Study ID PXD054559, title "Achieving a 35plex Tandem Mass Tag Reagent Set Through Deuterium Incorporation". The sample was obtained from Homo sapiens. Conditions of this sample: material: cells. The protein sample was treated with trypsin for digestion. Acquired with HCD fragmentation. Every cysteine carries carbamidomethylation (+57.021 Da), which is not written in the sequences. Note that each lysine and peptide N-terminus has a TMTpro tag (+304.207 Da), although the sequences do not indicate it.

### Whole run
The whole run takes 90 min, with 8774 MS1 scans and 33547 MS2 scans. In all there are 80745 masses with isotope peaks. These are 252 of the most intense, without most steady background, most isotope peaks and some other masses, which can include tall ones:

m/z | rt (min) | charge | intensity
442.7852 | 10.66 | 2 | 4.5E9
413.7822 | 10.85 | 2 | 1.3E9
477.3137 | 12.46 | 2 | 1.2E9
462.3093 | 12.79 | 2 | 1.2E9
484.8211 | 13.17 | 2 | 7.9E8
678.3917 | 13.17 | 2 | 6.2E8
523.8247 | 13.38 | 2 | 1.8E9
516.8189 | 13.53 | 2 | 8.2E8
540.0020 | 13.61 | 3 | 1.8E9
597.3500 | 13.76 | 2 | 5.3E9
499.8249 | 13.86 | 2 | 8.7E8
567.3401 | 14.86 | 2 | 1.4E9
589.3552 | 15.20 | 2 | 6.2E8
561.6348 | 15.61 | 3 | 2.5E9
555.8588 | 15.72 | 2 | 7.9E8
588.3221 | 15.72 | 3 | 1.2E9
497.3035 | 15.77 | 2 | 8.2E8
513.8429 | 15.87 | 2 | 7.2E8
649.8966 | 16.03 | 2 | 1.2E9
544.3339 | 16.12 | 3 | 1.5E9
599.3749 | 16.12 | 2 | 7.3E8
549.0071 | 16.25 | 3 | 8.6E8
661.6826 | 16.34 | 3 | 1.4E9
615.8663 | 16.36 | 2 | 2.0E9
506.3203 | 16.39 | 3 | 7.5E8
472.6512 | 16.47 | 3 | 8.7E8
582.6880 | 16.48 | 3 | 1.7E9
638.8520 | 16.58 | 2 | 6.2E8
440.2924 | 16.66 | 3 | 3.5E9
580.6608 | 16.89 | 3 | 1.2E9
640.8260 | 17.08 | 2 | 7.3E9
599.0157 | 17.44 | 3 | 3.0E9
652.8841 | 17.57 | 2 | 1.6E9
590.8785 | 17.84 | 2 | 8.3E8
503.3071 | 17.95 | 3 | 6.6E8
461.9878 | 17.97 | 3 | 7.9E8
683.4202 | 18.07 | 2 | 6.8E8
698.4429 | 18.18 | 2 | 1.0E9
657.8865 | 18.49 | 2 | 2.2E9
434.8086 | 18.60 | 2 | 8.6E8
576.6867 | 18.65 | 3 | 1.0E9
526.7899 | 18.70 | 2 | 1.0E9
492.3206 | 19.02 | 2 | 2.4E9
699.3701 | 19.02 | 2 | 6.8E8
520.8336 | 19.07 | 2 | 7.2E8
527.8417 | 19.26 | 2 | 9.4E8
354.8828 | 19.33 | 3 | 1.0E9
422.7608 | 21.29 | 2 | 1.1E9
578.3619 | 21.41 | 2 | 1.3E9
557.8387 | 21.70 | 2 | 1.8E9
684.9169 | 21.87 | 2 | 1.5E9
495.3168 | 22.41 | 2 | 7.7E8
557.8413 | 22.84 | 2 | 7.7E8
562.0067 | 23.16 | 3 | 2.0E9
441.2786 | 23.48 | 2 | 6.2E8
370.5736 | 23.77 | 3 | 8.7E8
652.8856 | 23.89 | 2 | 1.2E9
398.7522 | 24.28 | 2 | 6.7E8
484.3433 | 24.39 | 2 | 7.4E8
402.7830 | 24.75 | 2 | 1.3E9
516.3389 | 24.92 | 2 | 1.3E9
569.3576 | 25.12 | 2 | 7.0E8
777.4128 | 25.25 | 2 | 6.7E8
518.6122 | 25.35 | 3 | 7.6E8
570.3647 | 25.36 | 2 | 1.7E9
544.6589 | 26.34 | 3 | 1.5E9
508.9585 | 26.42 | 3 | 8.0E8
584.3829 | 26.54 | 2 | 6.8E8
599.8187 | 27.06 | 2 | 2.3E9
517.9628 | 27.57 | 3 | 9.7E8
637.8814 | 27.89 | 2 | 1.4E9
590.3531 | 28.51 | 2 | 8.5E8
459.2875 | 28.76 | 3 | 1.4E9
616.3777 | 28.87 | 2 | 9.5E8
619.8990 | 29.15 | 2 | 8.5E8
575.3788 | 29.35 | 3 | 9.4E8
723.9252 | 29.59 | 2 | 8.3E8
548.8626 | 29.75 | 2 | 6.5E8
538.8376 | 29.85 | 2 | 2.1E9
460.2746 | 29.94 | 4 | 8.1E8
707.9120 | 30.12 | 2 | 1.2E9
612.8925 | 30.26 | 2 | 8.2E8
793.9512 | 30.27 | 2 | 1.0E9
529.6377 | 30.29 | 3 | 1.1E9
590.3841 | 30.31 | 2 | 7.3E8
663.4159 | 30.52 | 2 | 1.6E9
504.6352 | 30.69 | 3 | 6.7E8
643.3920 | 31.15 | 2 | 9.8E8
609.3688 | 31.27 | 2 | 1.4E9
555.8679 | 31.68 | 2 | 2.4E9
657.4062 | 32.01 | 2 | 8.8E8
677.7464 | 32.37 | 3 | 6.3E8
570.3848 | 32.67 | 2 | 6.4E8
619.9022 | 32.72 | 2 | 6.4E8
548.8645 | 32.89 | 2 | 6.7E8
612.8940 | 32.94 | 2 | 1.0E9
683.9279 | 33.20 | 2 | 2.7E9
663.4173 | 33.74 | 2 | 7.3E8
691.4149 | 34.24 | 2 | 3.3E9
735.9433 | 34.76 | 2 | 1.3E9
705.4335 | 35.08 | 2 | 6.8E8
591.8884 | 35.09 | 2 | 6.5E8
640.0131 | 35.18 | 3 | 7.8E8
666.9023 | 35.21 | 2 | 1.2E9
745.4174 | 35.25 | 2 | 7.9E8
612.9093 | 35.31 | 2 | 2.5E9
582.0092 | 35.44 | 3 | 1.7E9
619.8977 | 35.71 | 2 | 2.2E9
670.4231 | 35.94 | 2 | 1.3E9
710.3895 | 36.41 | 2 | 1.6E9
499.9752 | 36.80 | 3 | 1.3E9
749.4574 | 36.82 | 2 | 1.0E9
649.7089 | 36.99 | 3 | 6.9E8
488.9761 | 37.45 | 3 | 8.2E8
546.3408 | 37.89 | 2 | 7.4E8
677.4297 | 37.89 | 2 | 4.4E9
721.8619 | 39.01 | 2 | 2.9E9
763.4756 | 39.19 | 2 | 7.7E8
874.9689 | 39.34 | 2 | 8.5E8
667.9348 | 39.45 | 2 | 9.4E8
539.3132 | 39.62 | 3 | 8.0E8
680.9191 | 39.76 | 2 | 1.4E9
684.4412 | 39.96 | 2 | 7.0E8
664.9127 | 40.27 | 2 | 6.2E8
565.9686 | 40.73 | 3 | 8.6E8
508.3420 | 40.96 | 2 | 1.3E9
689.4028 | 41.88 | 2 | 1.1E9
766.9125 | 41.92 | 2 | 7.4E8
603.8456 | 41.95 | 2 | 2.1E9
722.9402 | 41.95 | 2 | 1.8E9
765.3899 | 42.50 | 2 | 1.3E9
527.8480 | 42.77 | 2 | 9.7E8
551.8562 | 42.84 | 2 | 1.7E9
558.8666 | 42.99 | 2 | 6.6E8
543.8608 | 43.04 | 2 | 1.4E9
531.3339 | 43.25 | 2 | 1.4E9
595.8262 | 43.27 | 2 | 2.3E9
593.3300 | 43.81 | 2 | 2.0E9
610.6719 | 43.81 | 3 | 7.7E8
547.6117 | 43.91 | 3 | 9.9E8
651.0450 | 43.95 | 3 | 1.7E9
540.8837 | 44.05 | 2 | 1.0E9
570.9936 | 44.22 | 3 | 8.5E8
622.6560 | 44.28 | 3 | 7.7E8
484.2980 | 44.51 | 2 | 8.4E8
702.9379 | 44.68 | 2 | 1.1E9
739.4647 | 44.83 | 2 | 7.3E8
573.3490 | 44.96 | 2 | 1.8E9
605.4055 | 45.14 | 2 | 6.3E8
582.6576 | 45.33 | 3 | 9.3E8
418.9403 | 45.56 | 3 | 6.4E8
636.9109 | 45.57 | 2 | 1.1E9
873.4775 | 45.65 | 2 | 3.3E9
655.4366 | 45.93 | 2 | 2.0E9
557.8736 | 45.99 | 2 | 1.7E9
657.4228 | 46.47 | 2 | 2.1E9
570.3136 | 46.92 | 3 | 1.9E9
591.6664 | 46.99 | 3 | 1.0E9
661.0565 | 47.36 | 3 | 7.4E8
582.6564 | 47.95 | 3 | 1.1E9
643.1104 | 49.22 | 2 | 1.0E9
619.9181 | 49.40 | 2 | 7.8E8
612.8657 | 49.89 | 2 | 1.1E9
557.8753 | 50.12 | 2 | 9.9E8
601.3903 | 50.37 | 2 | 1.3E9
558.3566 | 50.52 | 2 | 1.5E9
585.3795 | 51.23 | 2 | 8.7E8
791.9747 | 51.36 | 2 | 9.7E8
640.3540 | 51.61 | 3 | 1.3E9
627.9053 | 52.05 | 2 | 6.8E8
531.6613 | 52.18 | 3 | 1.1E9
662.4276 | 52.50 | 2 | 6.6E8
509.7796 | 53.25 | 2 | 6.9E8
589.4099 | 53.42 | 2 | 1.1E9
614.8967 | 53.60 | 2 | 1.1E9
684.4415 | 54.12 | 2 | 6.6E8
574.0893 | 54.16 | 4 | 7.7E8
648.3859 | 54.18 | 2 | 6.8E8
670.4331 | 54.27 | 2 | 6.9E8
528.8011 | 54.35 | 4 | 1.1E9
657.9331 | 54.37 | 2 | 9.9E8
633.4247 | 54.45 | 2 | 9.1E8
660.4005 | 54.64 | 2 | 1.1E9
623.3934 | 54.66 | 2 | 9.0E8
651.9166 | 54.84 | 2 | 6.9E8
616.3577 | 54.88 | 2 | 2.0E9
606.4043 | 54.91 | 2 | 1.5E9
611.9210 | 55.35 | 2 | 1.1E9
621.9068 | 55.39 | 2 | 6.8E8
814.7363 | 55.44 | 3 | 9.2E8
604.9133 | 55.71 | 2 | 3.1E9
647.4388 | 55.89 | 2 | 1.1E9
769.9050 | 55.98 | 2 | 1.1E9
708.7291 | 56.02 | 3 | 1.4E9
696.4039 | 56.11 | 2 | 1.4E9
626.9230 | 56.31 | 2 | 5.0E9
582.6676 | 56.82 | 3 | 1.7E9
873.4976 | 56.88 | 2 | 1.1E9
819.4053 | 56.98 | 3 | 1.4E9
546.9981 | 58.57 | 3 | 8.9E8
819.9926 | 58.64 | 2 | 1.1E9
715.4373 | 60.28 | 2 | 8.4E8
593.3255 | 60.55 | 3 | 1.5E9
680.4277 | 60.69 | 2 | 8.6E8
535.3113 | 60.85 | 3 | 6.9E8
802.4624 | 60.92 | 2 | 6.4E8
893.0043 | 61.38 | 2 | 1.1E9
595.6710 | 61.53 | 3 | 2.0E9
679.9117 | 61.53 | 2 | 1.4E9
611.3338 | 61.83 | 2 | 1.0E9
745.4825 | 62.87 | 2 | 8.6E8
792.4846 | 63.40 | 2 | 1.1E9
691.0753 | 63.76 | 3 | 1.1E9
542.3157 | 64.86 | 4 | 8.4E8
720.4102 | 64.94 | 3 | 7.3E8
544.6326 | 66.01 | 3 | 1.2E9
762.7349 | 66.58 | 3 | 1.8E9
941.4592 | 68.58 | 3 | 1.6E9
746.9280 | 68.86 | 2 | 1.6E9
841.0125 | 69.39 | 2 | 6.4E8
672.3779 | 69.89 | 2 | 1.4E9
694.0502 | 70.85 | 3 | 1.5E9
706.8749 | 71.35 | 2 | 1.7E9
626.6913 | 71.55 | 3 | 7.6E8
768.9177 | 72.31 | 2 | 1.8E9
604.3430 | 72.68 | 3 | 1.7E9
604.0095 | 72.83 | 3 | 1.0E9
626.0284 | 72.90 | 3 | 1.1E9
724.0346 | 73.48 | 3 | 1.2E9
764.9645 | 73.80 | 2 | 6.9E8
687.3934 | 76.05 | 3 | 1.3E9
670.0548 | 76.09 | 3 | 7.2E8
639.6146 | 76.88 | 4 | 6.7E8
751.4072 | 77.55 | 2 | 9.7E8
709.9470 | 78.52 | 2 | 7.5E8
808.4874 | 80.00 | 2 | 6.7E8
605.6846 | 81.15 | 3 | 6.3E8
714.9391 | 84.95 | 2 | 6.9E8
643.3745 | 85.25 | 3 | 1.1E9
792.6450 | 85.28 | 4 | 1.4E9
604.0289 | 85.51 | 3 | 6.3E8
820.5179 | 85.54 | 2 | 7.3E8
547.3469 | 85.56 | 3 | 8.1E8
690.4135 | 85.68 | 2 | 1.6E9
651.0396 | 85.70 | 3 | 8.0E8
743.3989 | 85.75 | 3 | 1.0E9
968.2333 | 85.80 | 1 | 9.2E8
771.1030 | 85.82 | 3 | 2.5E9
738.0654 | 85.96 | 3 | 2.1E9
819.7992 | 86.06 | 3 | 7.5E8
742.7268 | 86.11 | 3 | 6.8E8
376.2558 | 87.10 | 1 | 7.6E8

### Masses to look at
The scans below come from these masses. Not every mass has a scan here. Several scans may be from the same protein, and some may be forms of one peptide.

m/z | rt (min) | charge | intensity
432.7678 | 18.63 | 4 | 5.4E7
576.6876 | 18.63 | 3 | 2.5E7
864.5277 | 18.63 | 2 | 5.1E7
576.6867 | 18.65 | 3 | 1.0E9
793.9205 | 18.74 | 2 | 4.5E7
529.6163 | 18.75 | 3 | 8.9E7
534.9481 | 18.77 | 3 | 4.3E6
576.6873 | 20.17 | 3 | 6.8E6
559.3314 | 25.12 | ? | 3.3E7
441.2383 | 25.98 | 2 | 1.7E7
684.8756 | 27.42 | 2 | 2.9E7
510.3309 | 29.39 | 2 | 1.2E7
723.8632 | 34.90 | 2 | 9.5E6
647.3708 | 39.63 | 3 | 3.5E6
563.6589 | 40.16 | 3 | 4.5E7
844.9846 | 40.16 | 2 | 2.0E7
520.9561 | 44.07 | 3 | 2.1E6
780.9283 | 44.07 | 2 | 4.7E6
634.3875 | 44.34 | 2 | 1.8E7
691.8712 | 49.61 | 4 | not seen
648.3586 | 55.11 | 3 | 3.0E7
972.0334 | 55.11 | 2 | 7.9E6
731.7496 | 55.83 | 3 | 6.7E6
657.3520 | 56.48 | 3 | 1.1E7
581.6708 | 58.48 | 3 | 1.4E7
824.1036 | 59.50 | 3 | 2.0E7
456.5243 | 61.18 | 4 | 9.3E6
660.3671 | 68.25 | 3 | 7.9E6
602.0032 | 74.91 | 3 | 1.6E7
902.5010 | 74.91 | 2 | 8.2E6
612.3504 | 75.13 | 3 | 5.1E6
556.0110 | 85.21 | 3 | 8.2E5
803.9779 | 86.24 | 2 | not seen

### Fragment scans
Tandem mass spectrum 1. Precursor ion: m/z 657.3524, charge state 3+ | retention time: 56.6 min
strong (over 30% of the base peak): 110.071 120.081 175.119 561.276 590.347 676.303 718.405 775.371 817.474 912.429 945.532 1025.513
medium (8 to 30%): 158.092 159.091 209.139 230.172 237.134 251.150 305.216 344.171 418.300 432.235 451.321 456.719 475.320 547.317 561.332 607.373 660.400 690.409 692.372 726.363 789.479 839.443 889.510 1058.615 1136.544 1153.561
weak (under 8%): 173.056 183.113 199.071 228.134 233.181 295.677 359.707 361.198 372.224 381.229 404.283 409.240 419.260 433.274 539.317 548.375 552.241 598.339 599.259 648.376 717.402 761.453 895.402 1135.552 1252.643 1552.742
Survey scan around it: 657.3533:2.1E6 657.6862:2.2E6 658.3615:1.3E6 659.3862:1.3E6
Ion assignments:
* 175.119 = y1
* 361.198 = y2
* 432.235 = y3
* 561.276 = y4
* 676.303 = y5
* 775.371 = y6
* 912.429 = y7
* 456.719 = y7²⁺
* 1025.513 = y8
* 1252.643 = y10
* 1552.742 = y13
* 418.300 = b1
* 475.320 = b2
* 590.347 = b3
* 718.405 = b4
* 817.474 = b5
* 945.532 = b6
* 1058.615 = b7
* 598.339 = b8²⁺
* 158.092 = y1-NH3
* 344.171 = y2-NH3
* 895.402 = y7-NH3
* 1136.544 = y9-NH3
* 690.409 = a4
* 789.479 = a5
* 173.056 = int. GD
* 209.139 = int. HV-CO
* 228.134 = int. QV
* 237.134 = int. HV
* 251.150 = int. LH
* 110.071 = imm H
* 159.091 = imm W
* 305.216 = cleaved tag
Interpretation: LGDQVQLHVDEAWR
Reliability: 0.99
From: Alanine--tRNA ligase, mitochondrial (AARS2, Q5JTZ9)

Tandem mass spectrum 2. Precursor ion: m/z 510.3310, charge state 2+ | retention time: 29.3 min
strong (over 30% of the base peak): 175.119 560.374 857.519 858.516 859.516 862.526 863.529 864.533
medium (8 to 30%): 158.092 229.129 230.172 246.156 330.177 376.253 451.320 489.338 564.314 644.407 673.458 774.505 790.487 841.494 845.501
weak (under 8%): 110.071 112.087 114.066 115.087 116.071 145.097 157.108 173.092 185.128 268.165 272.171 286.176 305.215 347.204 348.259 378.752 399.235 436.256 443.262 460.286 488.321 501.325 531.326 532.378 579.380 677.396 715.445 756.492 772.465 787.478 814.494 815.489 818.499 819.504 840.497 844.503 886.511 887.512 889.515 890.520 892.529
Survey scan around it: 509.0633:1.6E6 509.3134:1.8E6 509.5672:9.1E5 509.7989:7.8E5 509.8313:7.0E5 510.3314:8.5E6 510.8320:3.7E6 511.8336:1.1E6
Ion assignments:
* 175.119 = y1
* 246.156 = y2
* 347.204 = y3
* 460.286 = y4
* 531.326 = y5
* 644.407 = y6
* 376.253 = b1
* 489.338 = b2
* 560.374 = b3
* 673.458 = b4
* 774.505 = b5
* 157.108 = y1-H2O
* 158.092 = y1-NH3
* 229.129 = y2-NH3
* 330.177 = y3-NH3
* 443.262 = y4-NH3
* 756.492 = b5-H2O
* 348.259 = a1
* 532.378 = a3
* 501.325 = parent-H2O²⁺
* 268.165 = int. ALT-H2O
* 286.176 = int. ALT
* 112.087 = imm R-NH3
* 305.215 = cleaved tag
Interpretation: ALALTAR
Reliability: 0.99
From: DNA primase large subunit (PRIM2, P49643)

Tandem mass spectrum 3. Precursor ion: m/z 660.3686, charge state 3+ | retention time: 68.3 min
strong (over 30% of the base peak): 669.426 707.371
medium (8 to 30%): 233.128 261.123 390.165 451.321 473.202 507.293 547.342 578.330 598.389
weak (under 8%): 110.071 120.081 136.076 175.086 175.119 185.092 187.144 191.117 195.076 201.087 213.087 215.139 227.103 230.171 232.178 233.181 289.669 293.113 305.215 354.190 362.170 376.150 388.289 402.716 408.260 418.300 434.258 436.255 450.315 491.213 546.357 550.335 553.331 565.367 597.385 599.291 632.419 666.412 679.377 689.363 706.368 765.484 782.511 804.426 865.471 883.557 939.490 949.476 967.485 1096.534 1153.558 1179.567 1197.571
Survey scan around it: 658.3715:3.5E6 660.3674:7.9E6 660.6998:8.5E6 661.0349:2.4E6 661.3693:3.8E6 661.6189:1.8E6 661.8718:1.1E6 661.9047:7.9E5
Ion assignments:
* 451.321 = y1
* 598.389 = y2
* 669.426 = y3
* 782.511 = y4
* 883.557 = y5
* 436.255 = b1
* 507.293 = b2
* 578.330 = b3
* 707.371 = b4
* 804.426 = b5
* 967.485 = b6
* 1096.534 = b7
* 1197.571 = b8
* 765.484 = y4-NH3
* 689.363 = b4-H2O
* 949.476 = b6-H2O
* 1179.567 = b8-H2O
* 408.260 = a1
* 550.335 = a3
* 679.377 = a4
* 939.490 = a6
* 187.144 = int. TI-CO
* 201.087 = int. AE
* 215.139 = int. TI
* 227.103 = int. EP
* 233.128 = int. PY-CO
* 261.123 = int. PY
* 293.113 = int. YE
* 390.165 = int. EPY
* 491.213 = int. PYET
* 120.081 = imm F
* 136.076 = imm Y
* 305.215 = cleaved tag
Interpretation: MAAEPYETIAFK
Reliability: 0.99
From: Splicing factor 3A subunit 2 (SF3A2, Q15428)

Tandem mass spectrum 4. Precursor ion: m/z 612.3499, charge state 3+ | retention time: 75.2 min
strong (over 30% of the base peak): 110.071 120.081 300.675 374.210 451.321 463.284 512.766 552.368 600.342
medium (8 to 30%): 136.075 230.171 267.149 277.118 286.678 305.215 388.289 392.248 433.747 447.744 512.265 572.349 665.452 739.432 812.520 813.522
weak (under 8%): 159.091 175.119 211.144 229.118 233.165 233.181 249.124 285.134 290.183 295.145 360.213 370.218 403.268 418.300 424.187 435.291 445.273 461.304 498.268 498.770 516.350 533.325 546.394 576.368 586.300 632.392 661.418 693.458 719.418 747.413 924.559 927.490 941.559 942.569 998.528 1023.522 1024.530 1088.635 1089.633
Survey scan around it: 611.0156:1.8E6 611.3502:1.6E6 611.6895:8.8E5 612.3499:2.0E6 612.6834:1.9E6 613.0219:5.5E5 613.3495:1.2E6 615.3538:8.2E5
Ion assignments:
* 451.321 = y1
* 552.368 = y2
* 665.452 = y3
* 812.520 = y4
* 941.559 = y5
* 1088.635 = y6
* 392.248 = b1
* 463.284 = b2
* 600.342 = b3
* 300.675 = b3²⁺
* 747.413 = b4
* 374.210 = b4²⁺
* 447.744 = b5²⁺
* 1023.522 = b6
* 512.265 = b6²⁺
* 445.273 = b2-H2O
* 435.291 = a2
* 572.349 = a3
* 719.418 = a4
* 249.124 = int. FE-CO
* 267.149 = int. FF-CO
* 277.118 = int. FE
* 285.134 = int. HF
* 295.145 = int. FF
* 424.187 = int. FFE
* 110.071 = imm H
* 120.081 = imm F
* 305.215 = cleaved tag
* 813.522 = y4 iso1
* 1024.530 = b6 iso1
Interpretation: SAHFFEFLTK
Reliability: 0.99
From: D-dopachrome decarboxylase (DDT, P30046) (or a close relative)

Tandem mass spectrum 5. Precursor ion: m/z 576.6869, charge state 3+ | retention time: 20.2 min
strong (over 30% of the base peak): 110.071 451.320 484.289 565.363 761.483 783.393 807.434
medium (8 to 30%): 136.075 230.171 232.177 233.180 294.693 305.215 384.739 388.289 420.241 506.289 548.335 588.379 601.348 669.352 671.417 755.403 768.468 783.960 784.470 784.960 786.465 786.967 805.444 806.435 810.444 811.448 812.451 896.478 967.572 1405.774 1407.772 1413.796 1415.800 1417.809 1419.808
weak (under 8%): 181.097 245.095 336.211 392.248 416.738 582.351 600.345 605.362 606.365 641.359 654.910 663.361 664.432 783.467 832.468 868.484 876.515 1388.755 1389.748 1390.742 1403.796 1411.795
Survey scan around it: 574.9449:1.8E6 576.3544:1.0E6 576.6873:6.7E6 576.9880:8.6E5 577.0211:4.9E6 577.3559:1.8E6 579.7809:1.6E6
Ion assignments:
* 451.320 = y1
* 565.363 = y2
* 664.432 = y3
* 761.483 = y4
* 876.515 = y5
* 654.910 = y6²⁺
* 420.241 = b1
* 967.572 = b3
* 484.289 = b3²⁺
* 582.351 = b5²⁺
* 548.335 = y2-NH3
* 392.248 = a1
* 305.215 = cleaved tag
Interpretation: DKDPVNK
Reliability: 0.99
From: Small ribosomal subunit protein eS25 (RPS25, P62851)
Likely interfering peptide: SNYNLPM(ox)HK (3+, m/z 576.65): b2 506.289, y2 588.379, b3 669.352, b4 783.393, y4 832.468, b5 896.478

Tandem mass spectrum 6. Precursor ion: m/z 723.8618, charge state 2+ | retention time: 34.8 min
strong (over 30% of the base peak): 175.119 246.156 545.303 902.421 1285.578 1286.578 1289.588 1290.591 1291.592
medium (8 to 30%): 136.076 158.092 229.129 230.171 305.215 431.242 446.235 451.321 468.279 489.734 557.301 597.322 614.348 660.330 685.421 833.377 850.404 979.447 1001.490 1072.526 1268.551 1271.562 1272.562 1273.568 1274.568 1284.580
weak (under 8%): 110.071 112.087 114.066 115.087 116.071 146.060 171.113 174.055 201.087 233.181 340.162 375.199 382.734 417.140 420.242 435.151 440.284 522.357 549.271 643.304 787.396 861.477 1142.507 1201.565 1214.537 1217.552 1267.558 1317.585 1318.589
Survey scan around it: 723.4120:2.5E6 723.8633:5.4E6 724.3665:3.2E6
Ion assignments: no assignments
Interpretation: unidentified

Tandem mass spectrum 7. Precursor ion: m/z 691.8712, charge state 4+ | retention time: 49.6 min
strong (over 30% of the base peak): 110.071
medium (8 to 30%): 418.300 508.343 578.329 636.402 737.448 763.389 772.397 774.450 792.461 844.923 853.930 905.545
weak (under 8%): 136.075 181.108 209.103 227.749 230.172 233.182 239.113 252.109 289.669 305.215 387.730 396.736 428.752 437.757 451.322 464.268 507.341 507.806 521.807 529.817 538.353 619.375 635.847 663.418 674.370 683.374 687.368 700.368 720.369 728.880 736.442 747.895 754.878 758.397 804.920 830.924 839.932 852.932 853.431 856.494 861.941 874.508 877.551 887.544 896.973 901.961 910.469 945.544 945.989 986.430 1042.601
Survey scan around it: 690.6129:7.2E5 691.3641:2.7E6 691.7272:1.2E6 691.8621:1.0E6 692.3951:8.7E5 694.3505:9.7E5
Ion assignments:
* 451.322 = y1
* 508.343 = y2
* 636.402 = y3
* 737.448 = y4
* 874.508 = y5
* 437.757 = y5²⁺
* 945.544 = y6
* 529.817 = y7²⁺
* 683.374 = y10²⁺
* 747.895 = y11²⁺
* 804.920 = y12²⁺
* 861.941 = y13²⁺
* 418.300 = b1
* 578.329 = b2
* 792.461 = b4
* 905.545 = b5
* 1042.601 = b6
* 521.807 = b6²⁺
* 635.847 = b8²⁺
* 700.368 = b9²⁺
* 728.880 = b10²⁺
* 772.397 = b11²⁺
* 853.930 = b12²⁺
* 910.469 = b13²⁺
* 945.989 = b14²⁺
* 619.375 = y3-NH3
* 856.494 = y5-H2O
* 428.752 = y5-H2O²⁺
* 464.268 = y6-H2O²⁺
* 674.370 = y10-H2O²⁺
* 852.932 = y13-H2O²⁺
* 853.431 = y13-NH3²⁺
* 774.450 = b4-H2O
* 720.369 = b10-NH3²⁺
* 763.389 = b11-H2O²⁺
* 844.923 = b12-H2O²⁺
* 901.961 = b13-NH3²⁺
* 663.418 = a3
* 877.551 = a5
* 687.368 = parent-H2O⁴⁺
* 181.108 = int. AH-CO
* 209.103 = int. AH
* 239.113 = int. HT
* 252.109 = int. HN
* 110.071 = imm H
* 136.075 = imm Y
* 305.215 = cleaved tag
Interpretation: LCLTLHNNEGSYLAHTQGK
Reliability: 0.99
From: Splicing factor 3A subunit 2 (SF3A2, Q15428)

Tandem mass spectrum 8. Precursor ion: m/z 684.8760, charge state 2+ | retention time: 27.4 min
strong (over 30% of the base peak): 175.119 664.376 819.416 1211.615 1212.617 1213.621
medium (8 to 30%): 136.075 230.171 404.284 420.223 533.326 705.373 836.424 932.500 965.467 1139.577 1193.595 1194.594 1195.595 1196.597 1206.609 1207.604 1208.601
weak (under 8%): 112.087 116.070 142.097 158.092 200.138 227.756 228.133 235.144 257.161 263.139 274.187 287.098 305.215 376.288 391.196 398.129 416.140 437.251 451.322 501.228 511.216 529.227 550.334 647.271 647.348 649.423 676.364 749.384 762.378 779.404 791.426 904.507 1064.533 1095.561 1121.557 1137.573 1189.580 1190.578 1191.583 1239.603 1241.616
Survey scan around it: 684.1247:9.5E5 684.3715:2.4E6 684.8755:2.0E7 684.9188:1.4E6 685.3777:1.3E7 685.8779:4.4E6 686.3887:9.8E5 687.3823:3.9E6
Ion assignments:
* 175.119 = y1
* 274.187 = y2
* 437.251 = y3
* 550.334 = y4
* 664.376 = y5
* 779.404 = y6
* 836.424 = y7
* 965.467 = y8
* 404.284 = b1
* 533.326 = b2
* 705.373 = b4
* 819.416 = b5
* 932.500 = b6
* 1095.561 = b7
* 158.092 = y1-NH3
* 257.161 = y2-NH3
* 420.223 = y3-NH3
* 647.348 = y5-NH3
* 762.378 = y6-NH3
* 376.288 = a1
* 791.426 = a5
* 904.507 = a6
* 676.364 = parent-NH3²⁺
* 200.138 = int. NI-CO
* 228.133 = int. NI
* 235.144 = int. YV-CO
* 263.139 = int. YV
* 287.098 = int. GDN
* 391.196 = int. NIY
* 416.140 = int. EGDN
* 112.087 = imm R-NH3
* 136.075 = imm Y
* 305.215 = cleaved tag
Interpretation: VEGDNIYVR
Reliability: 0.99
From: Band 4.1-like protein 2 (EPB41L2, O43491)

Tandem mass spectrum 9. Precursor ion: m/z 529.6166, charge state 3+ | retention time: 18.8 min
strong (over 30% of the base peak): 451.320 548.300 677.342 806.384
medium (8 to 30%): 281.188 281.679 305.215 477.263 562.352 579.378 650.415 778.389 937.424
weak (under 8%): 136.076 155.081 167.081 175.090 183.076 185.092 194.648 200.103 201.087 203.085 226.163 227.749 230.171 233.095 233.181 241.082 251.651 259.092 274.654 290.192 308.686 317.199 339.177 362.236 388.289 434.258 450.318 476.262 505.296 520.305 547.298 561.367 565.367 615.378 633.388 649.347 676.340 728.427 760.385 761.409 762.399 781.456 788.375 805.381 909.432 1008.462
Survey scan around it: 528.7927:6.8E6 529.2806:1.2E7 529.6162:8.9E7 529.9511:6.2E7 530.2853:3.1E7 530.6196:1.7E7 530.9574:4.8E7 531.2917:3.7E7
Ion assignments:
* 451.320 = y1
* 226.163 = y1²⁺
* 579.378 = y2
* 290.192 = y2²⁺
* 650.415 = y3
* 781.456 = y4
* 362.236 = b1
* 477.263 = b2
* 548.300 = b3
* 677.342 = b4
* 806.384 = b5
* 937.424 = b6
* 1008.462 = b7
* 561.367 = y2-H2O
* 562.352 = y2-NH3
* 281.679 = y2-NH3²⁺
* 633.388 = y3-NH3
* 317.199 = y3-NH3²⁺
* 788.375 = b5-H2O
* 520.305 = a3
* 649.347 = a4
* 778.389 = a5
* 909.432 = a6
* 175.090 = int. MA-CO
* 183.076 = int. AE-H2O
* 200.103 = int. AQ
* 201.087 = int. AE
* 203.085 = int. MA
* 241.082 = int. EE-H2O
* 259.092 = int. EE
* 305.215 = cleaved tag
Interpretation: GDAEEMAQK
Reliability: 0.99
From: Band 4.1-like protein 2 (EPB41L2, O43491)

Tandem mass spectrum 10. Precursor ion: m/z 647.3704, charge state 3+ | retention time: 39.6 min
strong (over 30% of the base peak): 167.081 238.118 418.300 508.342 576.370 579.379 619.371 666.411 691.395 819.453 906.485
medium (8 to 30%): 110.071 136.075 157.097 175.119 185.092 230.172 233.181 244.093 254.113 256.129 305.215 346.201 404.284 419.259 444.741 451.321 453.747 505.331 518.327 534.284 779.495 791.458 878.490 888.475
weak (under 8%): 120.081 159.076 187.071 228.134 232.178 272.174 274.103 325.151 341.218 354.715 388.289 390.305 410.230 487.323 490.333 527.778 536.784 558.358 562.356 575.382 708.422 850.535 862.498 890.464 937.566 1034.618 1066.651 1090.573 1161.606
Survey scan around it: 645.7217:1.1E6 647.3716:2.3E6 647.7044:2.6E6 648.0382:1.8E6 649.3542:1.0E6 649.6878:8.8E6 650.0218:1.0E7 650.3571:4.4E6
Ion assignments:
* 451.321 = y1
* 508.342 = y2
* 418.300 = b1
* 791.458 = b4
* 906.485 = b5
* 1090.573 = b7
* 490.333 = y2-H2O
* 619.371 = y3-NH3
* 888.475 = b5-H2O
* 390.305 = a1
* 305.215 = cleaved tag
Interpretation: ILEMDPSNVQGK via the M+1 peak
Reliability: 0.98
From: Protein O-mannosyl-transferase TMTC3 (TMTC3, Q6ZXV5)

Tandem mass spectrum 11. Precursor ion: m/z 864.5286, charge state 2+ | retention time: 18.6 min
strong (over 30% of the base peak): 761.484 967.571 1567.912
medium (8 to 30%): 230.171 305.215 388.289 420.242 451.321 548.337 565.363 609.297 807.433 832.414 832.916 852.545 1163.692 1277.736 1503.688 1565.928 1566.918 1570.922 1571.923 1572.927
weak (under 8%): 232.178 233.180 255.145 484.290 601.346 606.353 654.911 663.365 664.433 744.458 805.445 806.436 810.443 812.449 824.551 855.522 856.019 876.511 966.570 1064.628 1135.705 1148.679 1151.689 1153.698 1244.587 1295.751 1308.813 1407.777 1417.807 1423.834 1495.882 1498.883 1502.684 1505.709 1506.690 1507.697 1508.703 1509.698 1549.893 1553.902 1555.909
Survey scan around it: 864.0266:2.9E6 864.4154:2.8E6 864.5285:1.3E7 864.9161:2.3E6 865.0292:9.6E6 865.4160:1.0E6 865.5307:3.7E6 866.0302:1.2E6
The same neutral mass as scan 5, at another charge, but 2 min earlier. Shared peaks include scan 5's b1, b3, y1, y2, y3, y4, y5 and y6²⁺.
Ion assignments:
* 451.321 = y1
* 565.363 = y2
* 664.433 = y3
* 761.484 = y4
* 876.511 = y5
* 1308.813 = y6
* 654.911 = y6²⁺
* 420.242 = b1
* 852.545 = b2
* 967.571 = b3
* 1064.628 = b4
* 1163.692 = b5
* 1277.736 = b6
* 548.337 = y2-NH3
* 744.458 = y4-NH3
* 824.551 = a2
* 1135.705 = a5
* 855.522 = parent-H2O²⁺
* 856.019 = parent-NH3²⁺
* 305.215 = cleaved tag
Interpretation: DKDPVNK
Reliability: 0.99
From: Small ribosomal subunit protein eS25 (RPS25, P62851)

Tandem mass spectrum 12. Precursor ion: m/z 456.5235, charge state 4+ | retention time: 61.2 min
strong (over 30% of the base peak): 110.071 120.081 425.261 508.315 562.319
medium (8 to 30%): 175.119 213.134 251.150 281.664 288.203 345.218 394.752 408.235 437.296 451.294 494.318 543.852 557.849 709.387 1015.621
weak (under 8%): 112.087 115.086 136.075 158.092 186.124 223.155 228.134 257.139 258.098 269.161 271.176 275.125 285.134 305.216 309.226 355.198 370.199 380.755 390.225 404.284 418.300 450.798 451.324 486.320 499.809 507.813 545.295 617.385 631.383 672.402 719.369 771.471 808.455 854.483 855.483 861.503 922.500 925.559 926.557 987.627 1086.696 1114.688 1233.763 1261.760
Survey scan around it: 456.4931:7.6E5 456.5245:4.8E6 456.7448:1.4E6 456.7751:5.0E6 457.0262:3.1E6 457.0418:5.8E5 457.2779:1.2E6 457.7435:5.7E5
Ion assignments:
* 175.119 = y1
* 288.203 = y2
* 425.261 = y3
* 213.134 = y3²⁺
* 562.319 = y4
* 281.664 = y4²⁺
* 709.387 = y5
* 355.198 = y5²⁺
* 808.455 = y6
* 922.500 = y7
* 418.300 = b1
* 345.218 = b3²⁺
* 394.752 = b4²⁺
* 451.294 = b5²⁺
* 1015.621 = b6
* 508.315 = b6²⁺
* 1114.688 = b7
* 557.849 = b7²⁺
* 1261.760 = b8
* 631.383 = b8²⁺
* 158.092 = y1-NH3
* 271.176 = y2-NH3
* 408.235 = y3-NH3
* 545.295 = y4-NH3
* 672.402 = b3-NH3
* 771.471 = b4-NH3
* 987.627 = a6
* 1086.696 = a7
* 1233.763 = a8
* 223.155 = int. HL-CO
* 228.134 = int. IN
* 251.150 = int. HL
* 257.139 = int. FH-CO
* 275.125 = int. HH
* 285.134 = int. FH
* 110.071 = imm H
* 112.087 = imm R-NH3
* 120.081 = imm F
* 305.216 = cleaved tag
Interpretation: IRDVINVFHHLR
Reliability: 0.99
From: Cyclin-L1 (CCNL1, Q9UK58)

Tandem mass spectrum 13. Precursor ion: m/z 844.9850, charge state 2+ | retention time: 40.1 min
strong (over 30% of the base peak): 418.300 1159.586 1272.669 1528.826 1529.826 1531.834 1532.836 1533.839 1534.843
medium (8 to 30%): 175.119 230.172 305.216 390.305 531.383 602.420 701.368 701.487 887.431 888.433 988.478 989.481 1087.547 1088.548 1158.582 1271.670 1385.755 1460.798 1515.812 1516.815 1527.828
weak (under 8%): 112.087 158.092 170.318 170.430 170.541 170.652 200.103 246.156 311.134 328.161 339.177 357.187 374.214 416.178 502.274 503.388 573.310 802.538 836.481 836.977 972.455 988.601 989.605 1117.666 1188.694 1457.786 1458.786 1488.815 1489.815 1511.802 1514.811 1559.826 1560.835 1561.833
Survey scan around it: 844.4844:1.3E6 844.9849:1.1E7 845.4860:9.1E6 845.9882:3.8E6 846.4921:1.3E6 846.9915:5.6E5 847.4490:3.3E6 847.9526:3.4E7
Ion assignments:
* 175.119 = y1
* 246.156 = y2
* 374.214 = y3
* 502.274 = y4
* 573.310 = y5
* 701.368 = y6
* 887.431 = y8
* 988.478 = y9
* 1087.547 = y10
* 1158.582 = y11
* 1271.670 = y12
* 418.300 = b1
* 531.383 = b2
* 602.420 = b3
* 701.487 = b4
* 802.538 = b5
* 988.601 = b7
* 158.092 = y1-NH3
* 357.187 = y3-NH3
* 390.305 = a1
* 503.388 = a2
* 328.161 = int. QAQ
* 416.178 = int. TGEQ
* 112.087 = imm R-NH3
* 305.216 = cleaved tag
* 888.433 = y8 iso1
Interpretation: LLAVTGEQAQQAR
Reliability: 0.99
From: Alanine--tRNA ligase, mitochondrial (AARS2, Q5JTZ9)

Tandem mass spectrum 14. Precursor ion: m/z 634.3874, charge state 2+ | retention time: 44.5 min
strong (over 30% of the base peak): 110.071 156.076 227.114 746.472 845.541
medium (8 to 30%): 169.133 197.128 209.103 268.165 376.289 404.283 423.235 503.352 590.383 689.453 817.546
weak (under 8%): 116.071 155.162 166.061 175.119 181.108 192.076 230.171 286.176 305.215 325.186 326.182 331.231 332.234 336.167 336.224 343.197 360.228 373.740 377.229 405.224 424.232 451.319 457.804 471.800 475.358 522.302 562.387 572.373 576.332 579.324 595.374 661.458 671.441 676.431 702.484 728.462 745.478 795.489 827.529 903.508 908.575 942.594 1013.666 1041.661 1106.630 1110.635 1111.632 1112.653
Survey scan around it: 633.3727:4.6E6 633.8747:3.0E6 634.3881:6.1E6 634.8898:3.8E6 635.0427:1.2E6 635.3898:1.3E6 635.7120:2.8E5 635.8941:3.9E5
Ion assignments:
* 156.076 = y1
* 227.114 = y2
* 326.182 = y3
* 423.235 = y4
* 522.302 = y5
* 579.324 = y6
* 404.283 = b1
* 503.352 = b2
* 590.383 = b3
* 689.453 = b4
* 746.472 = b5
* 845.541 = b6
* 942.594 = b7
* 1041.661 = b8
* 209.103 = y2-H2O
* 405.224 = y4-H2O
* 572.373 = b3-H2O
* 671.441 = b4-H2O
* 728.462 = b5-H2O
* 827.529 = b6-H2O
* 376.289 = a1
* 475.358 = a2
* 562.387 = a3
* 661.458 = a4
* 817.546 = a6
* 1013.666 = a8
* 169.133 = int. VP-CO
* 197.128 = int. VP
* 268.165 = int. PVA
* 286.176 = int. VSV
* 343.197 = int. VSVG
* 110.071 = imm H
* 305.215 = cleaved tag
Interpretation: VVSVGVPVAH
Reliability: 0.99
From: Alanine--tRNA ligase, mitochondrial (AARS2, Q5JTZ9)

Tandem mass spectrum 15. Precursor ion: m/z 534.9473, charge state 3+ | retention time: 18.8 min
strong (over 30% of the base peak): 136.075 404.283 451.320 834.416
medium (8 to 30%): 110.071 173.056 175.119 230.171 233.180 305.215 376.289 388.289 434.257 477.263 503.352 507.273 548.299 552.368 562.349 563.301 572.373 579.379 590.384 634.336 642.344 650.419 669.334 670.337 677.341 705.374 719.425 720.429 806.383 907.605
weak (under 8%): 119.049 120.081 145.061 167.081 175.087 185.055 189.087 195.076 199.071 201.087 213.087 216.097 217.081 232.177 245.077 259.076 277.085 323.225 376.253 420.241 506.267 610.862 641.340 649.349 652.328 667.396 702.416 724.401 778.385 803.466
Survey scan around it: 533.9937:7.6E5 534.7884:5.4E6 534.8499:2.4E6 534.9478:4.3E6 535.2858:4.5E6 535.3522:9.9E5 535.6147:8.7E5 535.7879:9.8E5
Compared with scan 9, this peptide measures about 15.99 Da heavier. Recurring here: that scan's b2, b3, b4, b5, y1, y2 and y3.
Ion assignments:
* 451.320 = y1
* 579.379 = y2
* 650.419 = y3
* 477.263 = b2
* 548.299 = b3
* 677.341 = b4
* 806.383 = b5
* 562.349 = y2-NH3
* 649.349 = a4
* 778.385 = a5
* 305.215 = cleaved tag
Interpretation: GDAEEM(ox)AQK
Reliability: 0.99
From: Band 4.1-like protein 2 (EPB41L2, O43491)

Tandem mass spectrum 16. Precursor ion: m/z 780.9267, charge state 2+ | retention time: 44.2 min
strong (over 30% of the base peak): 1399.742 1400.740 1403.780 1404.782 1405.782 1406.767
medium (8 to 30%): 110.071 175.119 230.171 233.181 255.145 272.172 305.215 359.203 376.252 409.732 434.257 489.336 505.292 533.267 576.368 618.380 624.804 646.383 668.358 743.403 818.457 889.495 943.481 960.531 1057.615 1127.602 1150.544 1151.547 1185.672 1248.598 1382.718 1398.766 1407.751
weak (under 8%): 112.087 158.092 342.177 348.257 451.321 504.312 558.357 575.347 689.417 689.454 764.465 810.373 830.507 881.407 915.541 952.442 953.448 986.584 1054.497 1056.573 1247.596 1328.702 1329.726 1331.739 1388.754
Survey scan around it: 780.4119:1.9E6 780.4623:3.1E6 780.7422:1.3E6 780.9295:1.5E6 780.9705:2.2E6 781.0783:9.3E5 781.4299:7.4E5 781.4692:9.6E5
Ion assignments:
* 175.119 = y1
* 272.172 = y2
* 359.203 = y3
* 743.403 = y7
* 943.481 = y9
* 1056.573 = y10
* 1127.602 = y11
* 434.257 = b1
* 505.292 = b2
* 618.380 = b3
* 689.417 = b4
* 818.457 = b5
* 889.495 = b6
* 960.531 = b7
* 158.092 = y1-NH3
* 255.145 = y2-NH3
* 342.177 = y3-NH3
* 112.087 = imm R-NH3
* 305.215 = cleaved tag
Interpretation: EALAEAALESPR
Reliability: 0.90
From: Na(+)/H(+) exchange regulatory cofactor NHE-RF1 (NHERF1, O14745)

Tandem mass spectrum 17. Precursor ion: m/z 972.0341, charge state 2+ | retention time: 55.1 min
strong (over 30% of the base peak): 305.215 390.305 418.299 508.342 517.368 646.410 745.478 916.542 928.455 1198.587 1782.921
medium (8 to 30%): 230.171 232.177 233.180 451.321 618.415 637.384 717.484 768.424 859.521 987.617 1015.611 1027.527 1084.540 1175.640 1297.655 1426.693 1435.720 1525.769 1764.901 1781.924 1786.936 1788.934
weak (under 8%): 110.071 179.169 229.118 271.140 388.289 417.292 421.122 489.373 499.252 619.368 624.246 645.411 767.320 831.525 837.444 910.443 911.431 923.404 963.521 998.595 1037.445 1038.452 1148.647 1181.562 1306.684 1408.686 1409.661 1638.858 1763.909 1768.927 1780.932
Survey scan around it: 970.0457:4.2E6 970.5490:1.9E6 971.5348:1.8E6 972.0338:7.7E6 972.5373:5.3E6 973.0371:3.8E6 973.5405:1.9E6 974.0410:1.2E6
Ion assignments:
* 451.321 = y1
* 508.342 = y2
* 637.384 = y3
* 768.424 = y4
* 928.455 = y5
* 1027.527 = y6
* 1084.540 = y7
* 1198.587 = y8
* 1297.655 = y9
* 1426.693 = y10
* 1525.769 = y11
* 418.299 = b1
* 517.368 = b2
* 646.410 = b3
* 745.478 = b4
* 859.521 = b5
* 916.542 = b6
* 1015.611 = b7
* 1175.640 = b8
* 1306.684 = b9
* 1435.720 = b10
* 619.368 = y3-H2O
* 910.443 = y5-H2O
* 911.431 = y5-NH3
* 1181.562 = y8-NH3
* 1408.686 = y10-H2O
* 1409.661 = y10-NH3
* 390.305 = a1
* 489.373 = a2
* 618.415 = a3
* 717.484 = a4
* 831.525 = a5
* 987.617 = a7
* 963.521 = parent-NH3²⁺
* 229.118 = int. VE
* 271.140 = int. VNG
* 421.122 = int. CME
* 305.215 = cleaved tag
Interpretation: IVEVNGVCMEGK
Reliability: 0.99
From: Na(+)/H(+) exchange regulatory cofactor NHE-RF1 (NHERF1, O14745)

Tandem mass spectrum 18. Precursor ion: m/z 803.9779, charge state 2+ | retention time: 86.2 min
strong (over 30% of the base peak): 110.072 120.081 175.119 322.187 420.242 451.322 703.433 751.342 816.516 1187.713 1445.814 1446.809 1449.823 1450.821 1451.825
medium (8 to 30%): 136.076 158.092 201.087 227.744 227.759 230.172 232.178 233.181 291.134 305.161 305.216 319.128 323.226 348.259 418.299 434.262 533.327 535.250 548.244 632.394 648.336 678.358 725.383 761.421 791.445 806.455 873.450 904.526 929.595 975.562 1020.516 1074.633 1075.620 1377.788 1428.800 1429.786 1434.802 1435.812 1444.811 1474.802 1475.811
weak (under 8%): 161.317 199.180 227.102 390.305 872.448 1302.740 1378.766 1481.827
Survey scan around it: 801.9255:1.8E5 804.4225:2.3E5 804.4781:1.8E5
Ion assignments:
* 175.119 = y1
* 322.187 = y2
* 678.358 = y5
* 791.445 = y6
* 904.526 = y7
* 975.562 = y8
* 1074.633 = y9
* 1187.713 = y10
* 420.242 = b1
* 533.327 = b2
* 632.394 = b3
* 703.433 = b4
* 816.516 = b5
* 929.595 = b6
* 158.092 = y1-NH3
* 305.161 = y2-NH3
* 548.244 = y4-NH3
* 120.081 = imm F
* 305.216 = cleaved tag
Interpretation: DIVAIILNEFR
Reliability: 0.99
From: DNA primase large subunit (PRIM2, P49643)

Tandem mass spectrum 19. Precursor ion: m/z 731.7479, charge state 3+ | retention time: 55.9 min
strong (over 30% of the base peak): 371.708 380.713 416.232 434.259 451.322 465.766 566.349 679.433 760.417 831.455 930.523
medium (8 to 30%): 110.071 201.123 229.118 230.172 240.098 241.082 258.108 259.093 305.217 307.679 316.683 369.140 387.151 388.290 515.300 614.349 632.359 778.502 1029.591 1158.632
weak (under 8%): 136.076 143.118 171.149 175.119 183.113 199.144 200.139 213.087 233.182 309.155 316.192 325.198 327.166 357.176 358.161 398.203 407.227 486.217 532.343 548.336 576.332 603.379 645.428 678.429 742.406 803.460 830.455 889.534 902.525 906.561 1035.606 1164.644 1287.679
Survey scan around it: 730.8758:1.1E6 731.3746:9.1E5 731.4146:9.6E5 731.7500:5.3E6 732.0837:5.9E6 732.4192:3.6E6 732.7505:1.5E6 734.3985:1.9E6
Ion assignments:
* 451.322 = y1
* 566.349 = y2
* 679.433 = y3
* 778.502 = y4
* 906.561 = y5
* 1035.606 = y6
* 1164.644 = y7
* 434.259 = b1
* 632.359 = b3
* 760.417 = b4
* 831.455 = b5
* 930.523 = b6
* 1029.591 = b7
* 1158.632 = b8
* 1287.679 = b9
* 548.336 = y2-H2O
* 889.534 = y5-NH3
* 614.349 = b3-H2O
* 742.406 = b4-H2O
* 803.460 = a5
* 902.525 = a6
* 171.149 = int. VV-CO
* 199.144 = int. VV
* 201.123 = int. VE-CO
* 229.118 = int. VE
* 240.098 = int. EQ-H2O
* 241.082 = int. EE-H2O
* 258.108 = int. EQ
* 259.093 = int. EE
* 309.155 = int. PTQ-H2O
* 327.166 = int. PTQ
* 357.176 = int. EQV
* 358.161 = int. VEE
* 369.140 = int. EEQ-H2O
* 387.151 = int. EEQ
* 398.203 = int. PTQA
* 486.217 = int. VEEQ
* 305.217 = cleaved tag
Interpretation: EPTQAVVEEQVLDK
Reliability: 0.99
From: Band 4.1-like protein 2 (EPB41L2, O43491)

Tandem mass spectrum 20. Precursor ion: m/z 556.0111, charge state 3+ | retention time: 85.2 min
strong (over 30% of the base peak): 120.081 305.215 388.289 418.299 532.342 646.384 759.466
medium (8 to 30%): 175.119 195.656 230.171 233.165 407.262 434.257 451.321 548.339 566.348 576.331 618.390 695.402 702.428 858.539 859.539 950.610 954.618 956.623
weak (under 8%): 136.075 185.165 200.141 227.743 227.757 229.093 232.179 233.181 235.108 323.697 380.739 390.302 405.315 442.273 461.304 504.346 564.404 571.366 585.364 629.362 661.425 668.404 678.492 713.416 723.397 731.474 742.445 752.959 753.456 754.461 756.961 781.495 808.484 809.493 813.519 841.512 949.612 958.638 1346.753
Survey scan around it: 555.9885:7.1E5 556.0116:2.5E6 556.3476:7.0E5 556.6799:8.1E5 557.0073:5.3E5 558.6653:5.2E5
Ion assignments: no assignments
Interpretation: no confident match

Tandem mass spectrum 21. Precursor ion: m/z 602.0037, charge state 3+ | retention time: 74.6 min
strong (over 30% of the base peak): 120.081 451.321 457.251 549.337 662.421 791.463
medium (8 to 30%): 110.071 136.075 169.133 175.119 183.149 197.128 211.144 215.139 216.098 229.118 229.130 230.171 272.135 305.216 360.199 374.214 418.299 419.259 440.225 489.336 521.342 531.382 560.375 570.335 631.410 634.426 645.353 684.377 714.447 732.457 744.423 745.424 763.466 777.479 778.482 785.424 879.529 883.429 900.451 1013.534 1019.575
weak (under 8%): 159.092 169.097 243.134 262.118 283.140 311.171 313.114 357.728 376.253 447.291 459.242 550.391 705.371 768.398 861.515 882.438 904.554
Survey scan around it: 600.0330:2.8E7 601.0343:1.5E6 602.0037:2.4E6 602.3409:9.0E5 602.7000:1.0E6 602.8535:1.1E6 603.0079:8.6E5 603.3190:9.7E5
Ion assignments:
* 175.119 = y1
* 360.199 = y3
* 457.251 = y4
* 229.130 = y4²⁺
* 570.335 = y5
* 684.377 = y6
* 785.424 = y7
* 900.451 = y8
* 1013.534 = y9
* 549.337 = b2
* 662.421 = b3
* 791.463 = b4
* 904.554 = b5
* 1019.575 = b6
* 272.135 = y2-NH3
* 440.225 = y4-NH3
* 768.398 = y7-NH3
* 882.438 = y8-H2O
* 883.429 = y8-NH3
* 521.342 = a2
* 634.426 = a3
* 763.466 = a4
* 169.097 = int. PA
* 183.149 = int. LP-CO
* 211.144 = int. LP
* 215.139 = int. LE-CO
* 216.098 = int. TN
* 229.118 = int. LD
* 243.134 = int. LE
* 283.140 = int. PAN
* 120.081 = imm F
* 305.216 = cleaved tag
Interpretation: PFLELDTNLPANR
Reliability: 0.99
From: D-dopachrome decarboxylase (DDT, P30046) (or a close relative)
Likely interfering peptide: AAIATFYVNVK (3+, m/z 602.37): b2 447.291, y1 451.321, y2 550.391, b3 560.375, b4 631.410, b5 732.457, b6 879.529

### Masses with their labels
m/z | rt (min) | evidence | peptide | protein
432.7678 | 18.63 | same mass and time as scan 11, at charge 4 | DKDPVNK | RPS25
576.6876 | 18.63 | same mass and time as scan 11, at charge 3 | DKDPVNK | RPS25
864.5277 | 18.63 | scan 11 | DKDPVNK | RPS25
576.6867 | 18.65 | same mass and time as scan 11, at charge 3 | DKDPVNK | RPS25
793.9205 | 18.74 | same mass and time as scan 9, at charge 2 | GDAEEMAQK | EPB41L2
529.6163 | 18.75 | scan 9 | GDAEEMAQK | EPB41L2
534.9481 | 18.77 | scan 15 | GDAEEM(ox)AQK | EPB41L2
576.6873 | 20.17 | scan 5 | DKDPVNK | RPS25
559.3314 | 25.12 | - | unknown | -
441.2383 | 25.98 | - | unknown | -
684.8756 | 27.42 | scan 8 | VEGDNIYVR | EPB41L2
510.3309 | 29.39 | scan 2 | ALALTAR | PRIM2
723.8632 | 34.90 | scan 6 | unknown | -
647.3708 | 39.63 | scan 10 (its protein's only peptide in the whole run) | ILEMDPSNVQGK via the M+1 peak | TMTC3 (rests on one peptide)
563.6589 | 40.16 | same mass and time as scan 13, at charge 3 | LLAVTGEQAQQAR | AARS2
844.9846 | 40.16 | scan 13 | LLAVTGEQAQQAR | AARS2
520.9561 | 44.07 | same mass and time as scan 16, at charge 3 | EALAEAALESPR | NHERF1
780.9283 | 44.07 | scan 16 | EALAEAALESPR | NHERF1
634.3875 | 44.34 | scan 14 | VVSVGVPVAH | AARS2
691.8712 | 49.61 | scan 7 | LCLTLHNNEGSYLAHTQGK | SF3A2
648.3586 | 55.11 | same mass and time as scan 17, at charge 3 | IVEVNGVCMEGK | NHERF1
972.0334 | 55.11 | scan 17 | IVEVNGVCMEGK | NHERF1
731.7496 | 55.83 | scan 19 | EPTQAVVEEQVLDK | EPB41L2
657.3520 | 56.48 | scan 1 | LGDQVQLHVDEAWR | AARS2
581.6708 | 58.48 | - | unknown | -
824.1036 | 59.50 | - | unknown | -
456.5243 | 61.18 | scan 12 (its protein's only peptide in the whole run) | IRDVINVFHHLR | CCNL1 (rests on one peptide)
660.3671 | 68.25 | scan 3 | MAAEPYETIAFK | SF3A2
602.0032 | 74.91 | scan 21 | PFLELDTNLPANR | DDT (or a close relative)
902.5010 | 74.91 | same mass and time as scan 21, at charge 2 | PFLELDTNLPANR | DDT (or a close relative)
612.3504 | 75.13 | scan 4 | SAHFFEFLTK | DDT (or a close relative)
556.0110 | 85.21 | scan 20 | unknown | -
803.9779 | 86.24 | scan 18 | DIVAIILNEFR | PRIM2

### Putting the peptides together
- Scans 1, 13 and 14: 3 peptides of Alanine--tRNA ligase, mitochondrial (AARS2, Q5JTZ9). These scans cover residues 612-625, 723-732 and 778-790 of its 985 residues.
- Scans 2 and 18: 2 peptides of DNA primase large subunit (PRIM2, P49643). These scans cover residues 213-223 and 229-235 of its 509 residues.
- Scans 3 and 7: 2 peptides of Splicing factor 3A subunit 2 (SF3A2, Q15428). These scans cover residues 58-76 and 171-182 of its 464 residues.
- Scans 4 and 21: 2 peptides of D-dopachrome decarboxylase (DDT, P30046). These scans cover residues 2-14 and 78-87 of its 118 residues. Each could also come from a close relative.
- Scans 8, 9, 15 and 19: 3 peptides of Band 4.1-like protein 2 (EPB41L2, O43491). These scans cover residues 101-114, 127-135 and 617-625 of its 1005 residues.
- Scans 16 and 17: 2 peptides of Na(+)/H(+) exchange regulatory cofactor NHE-RF1 (NHERF1, O14745). These scans cover residues 199-210 and 271-282 of its 358 residues.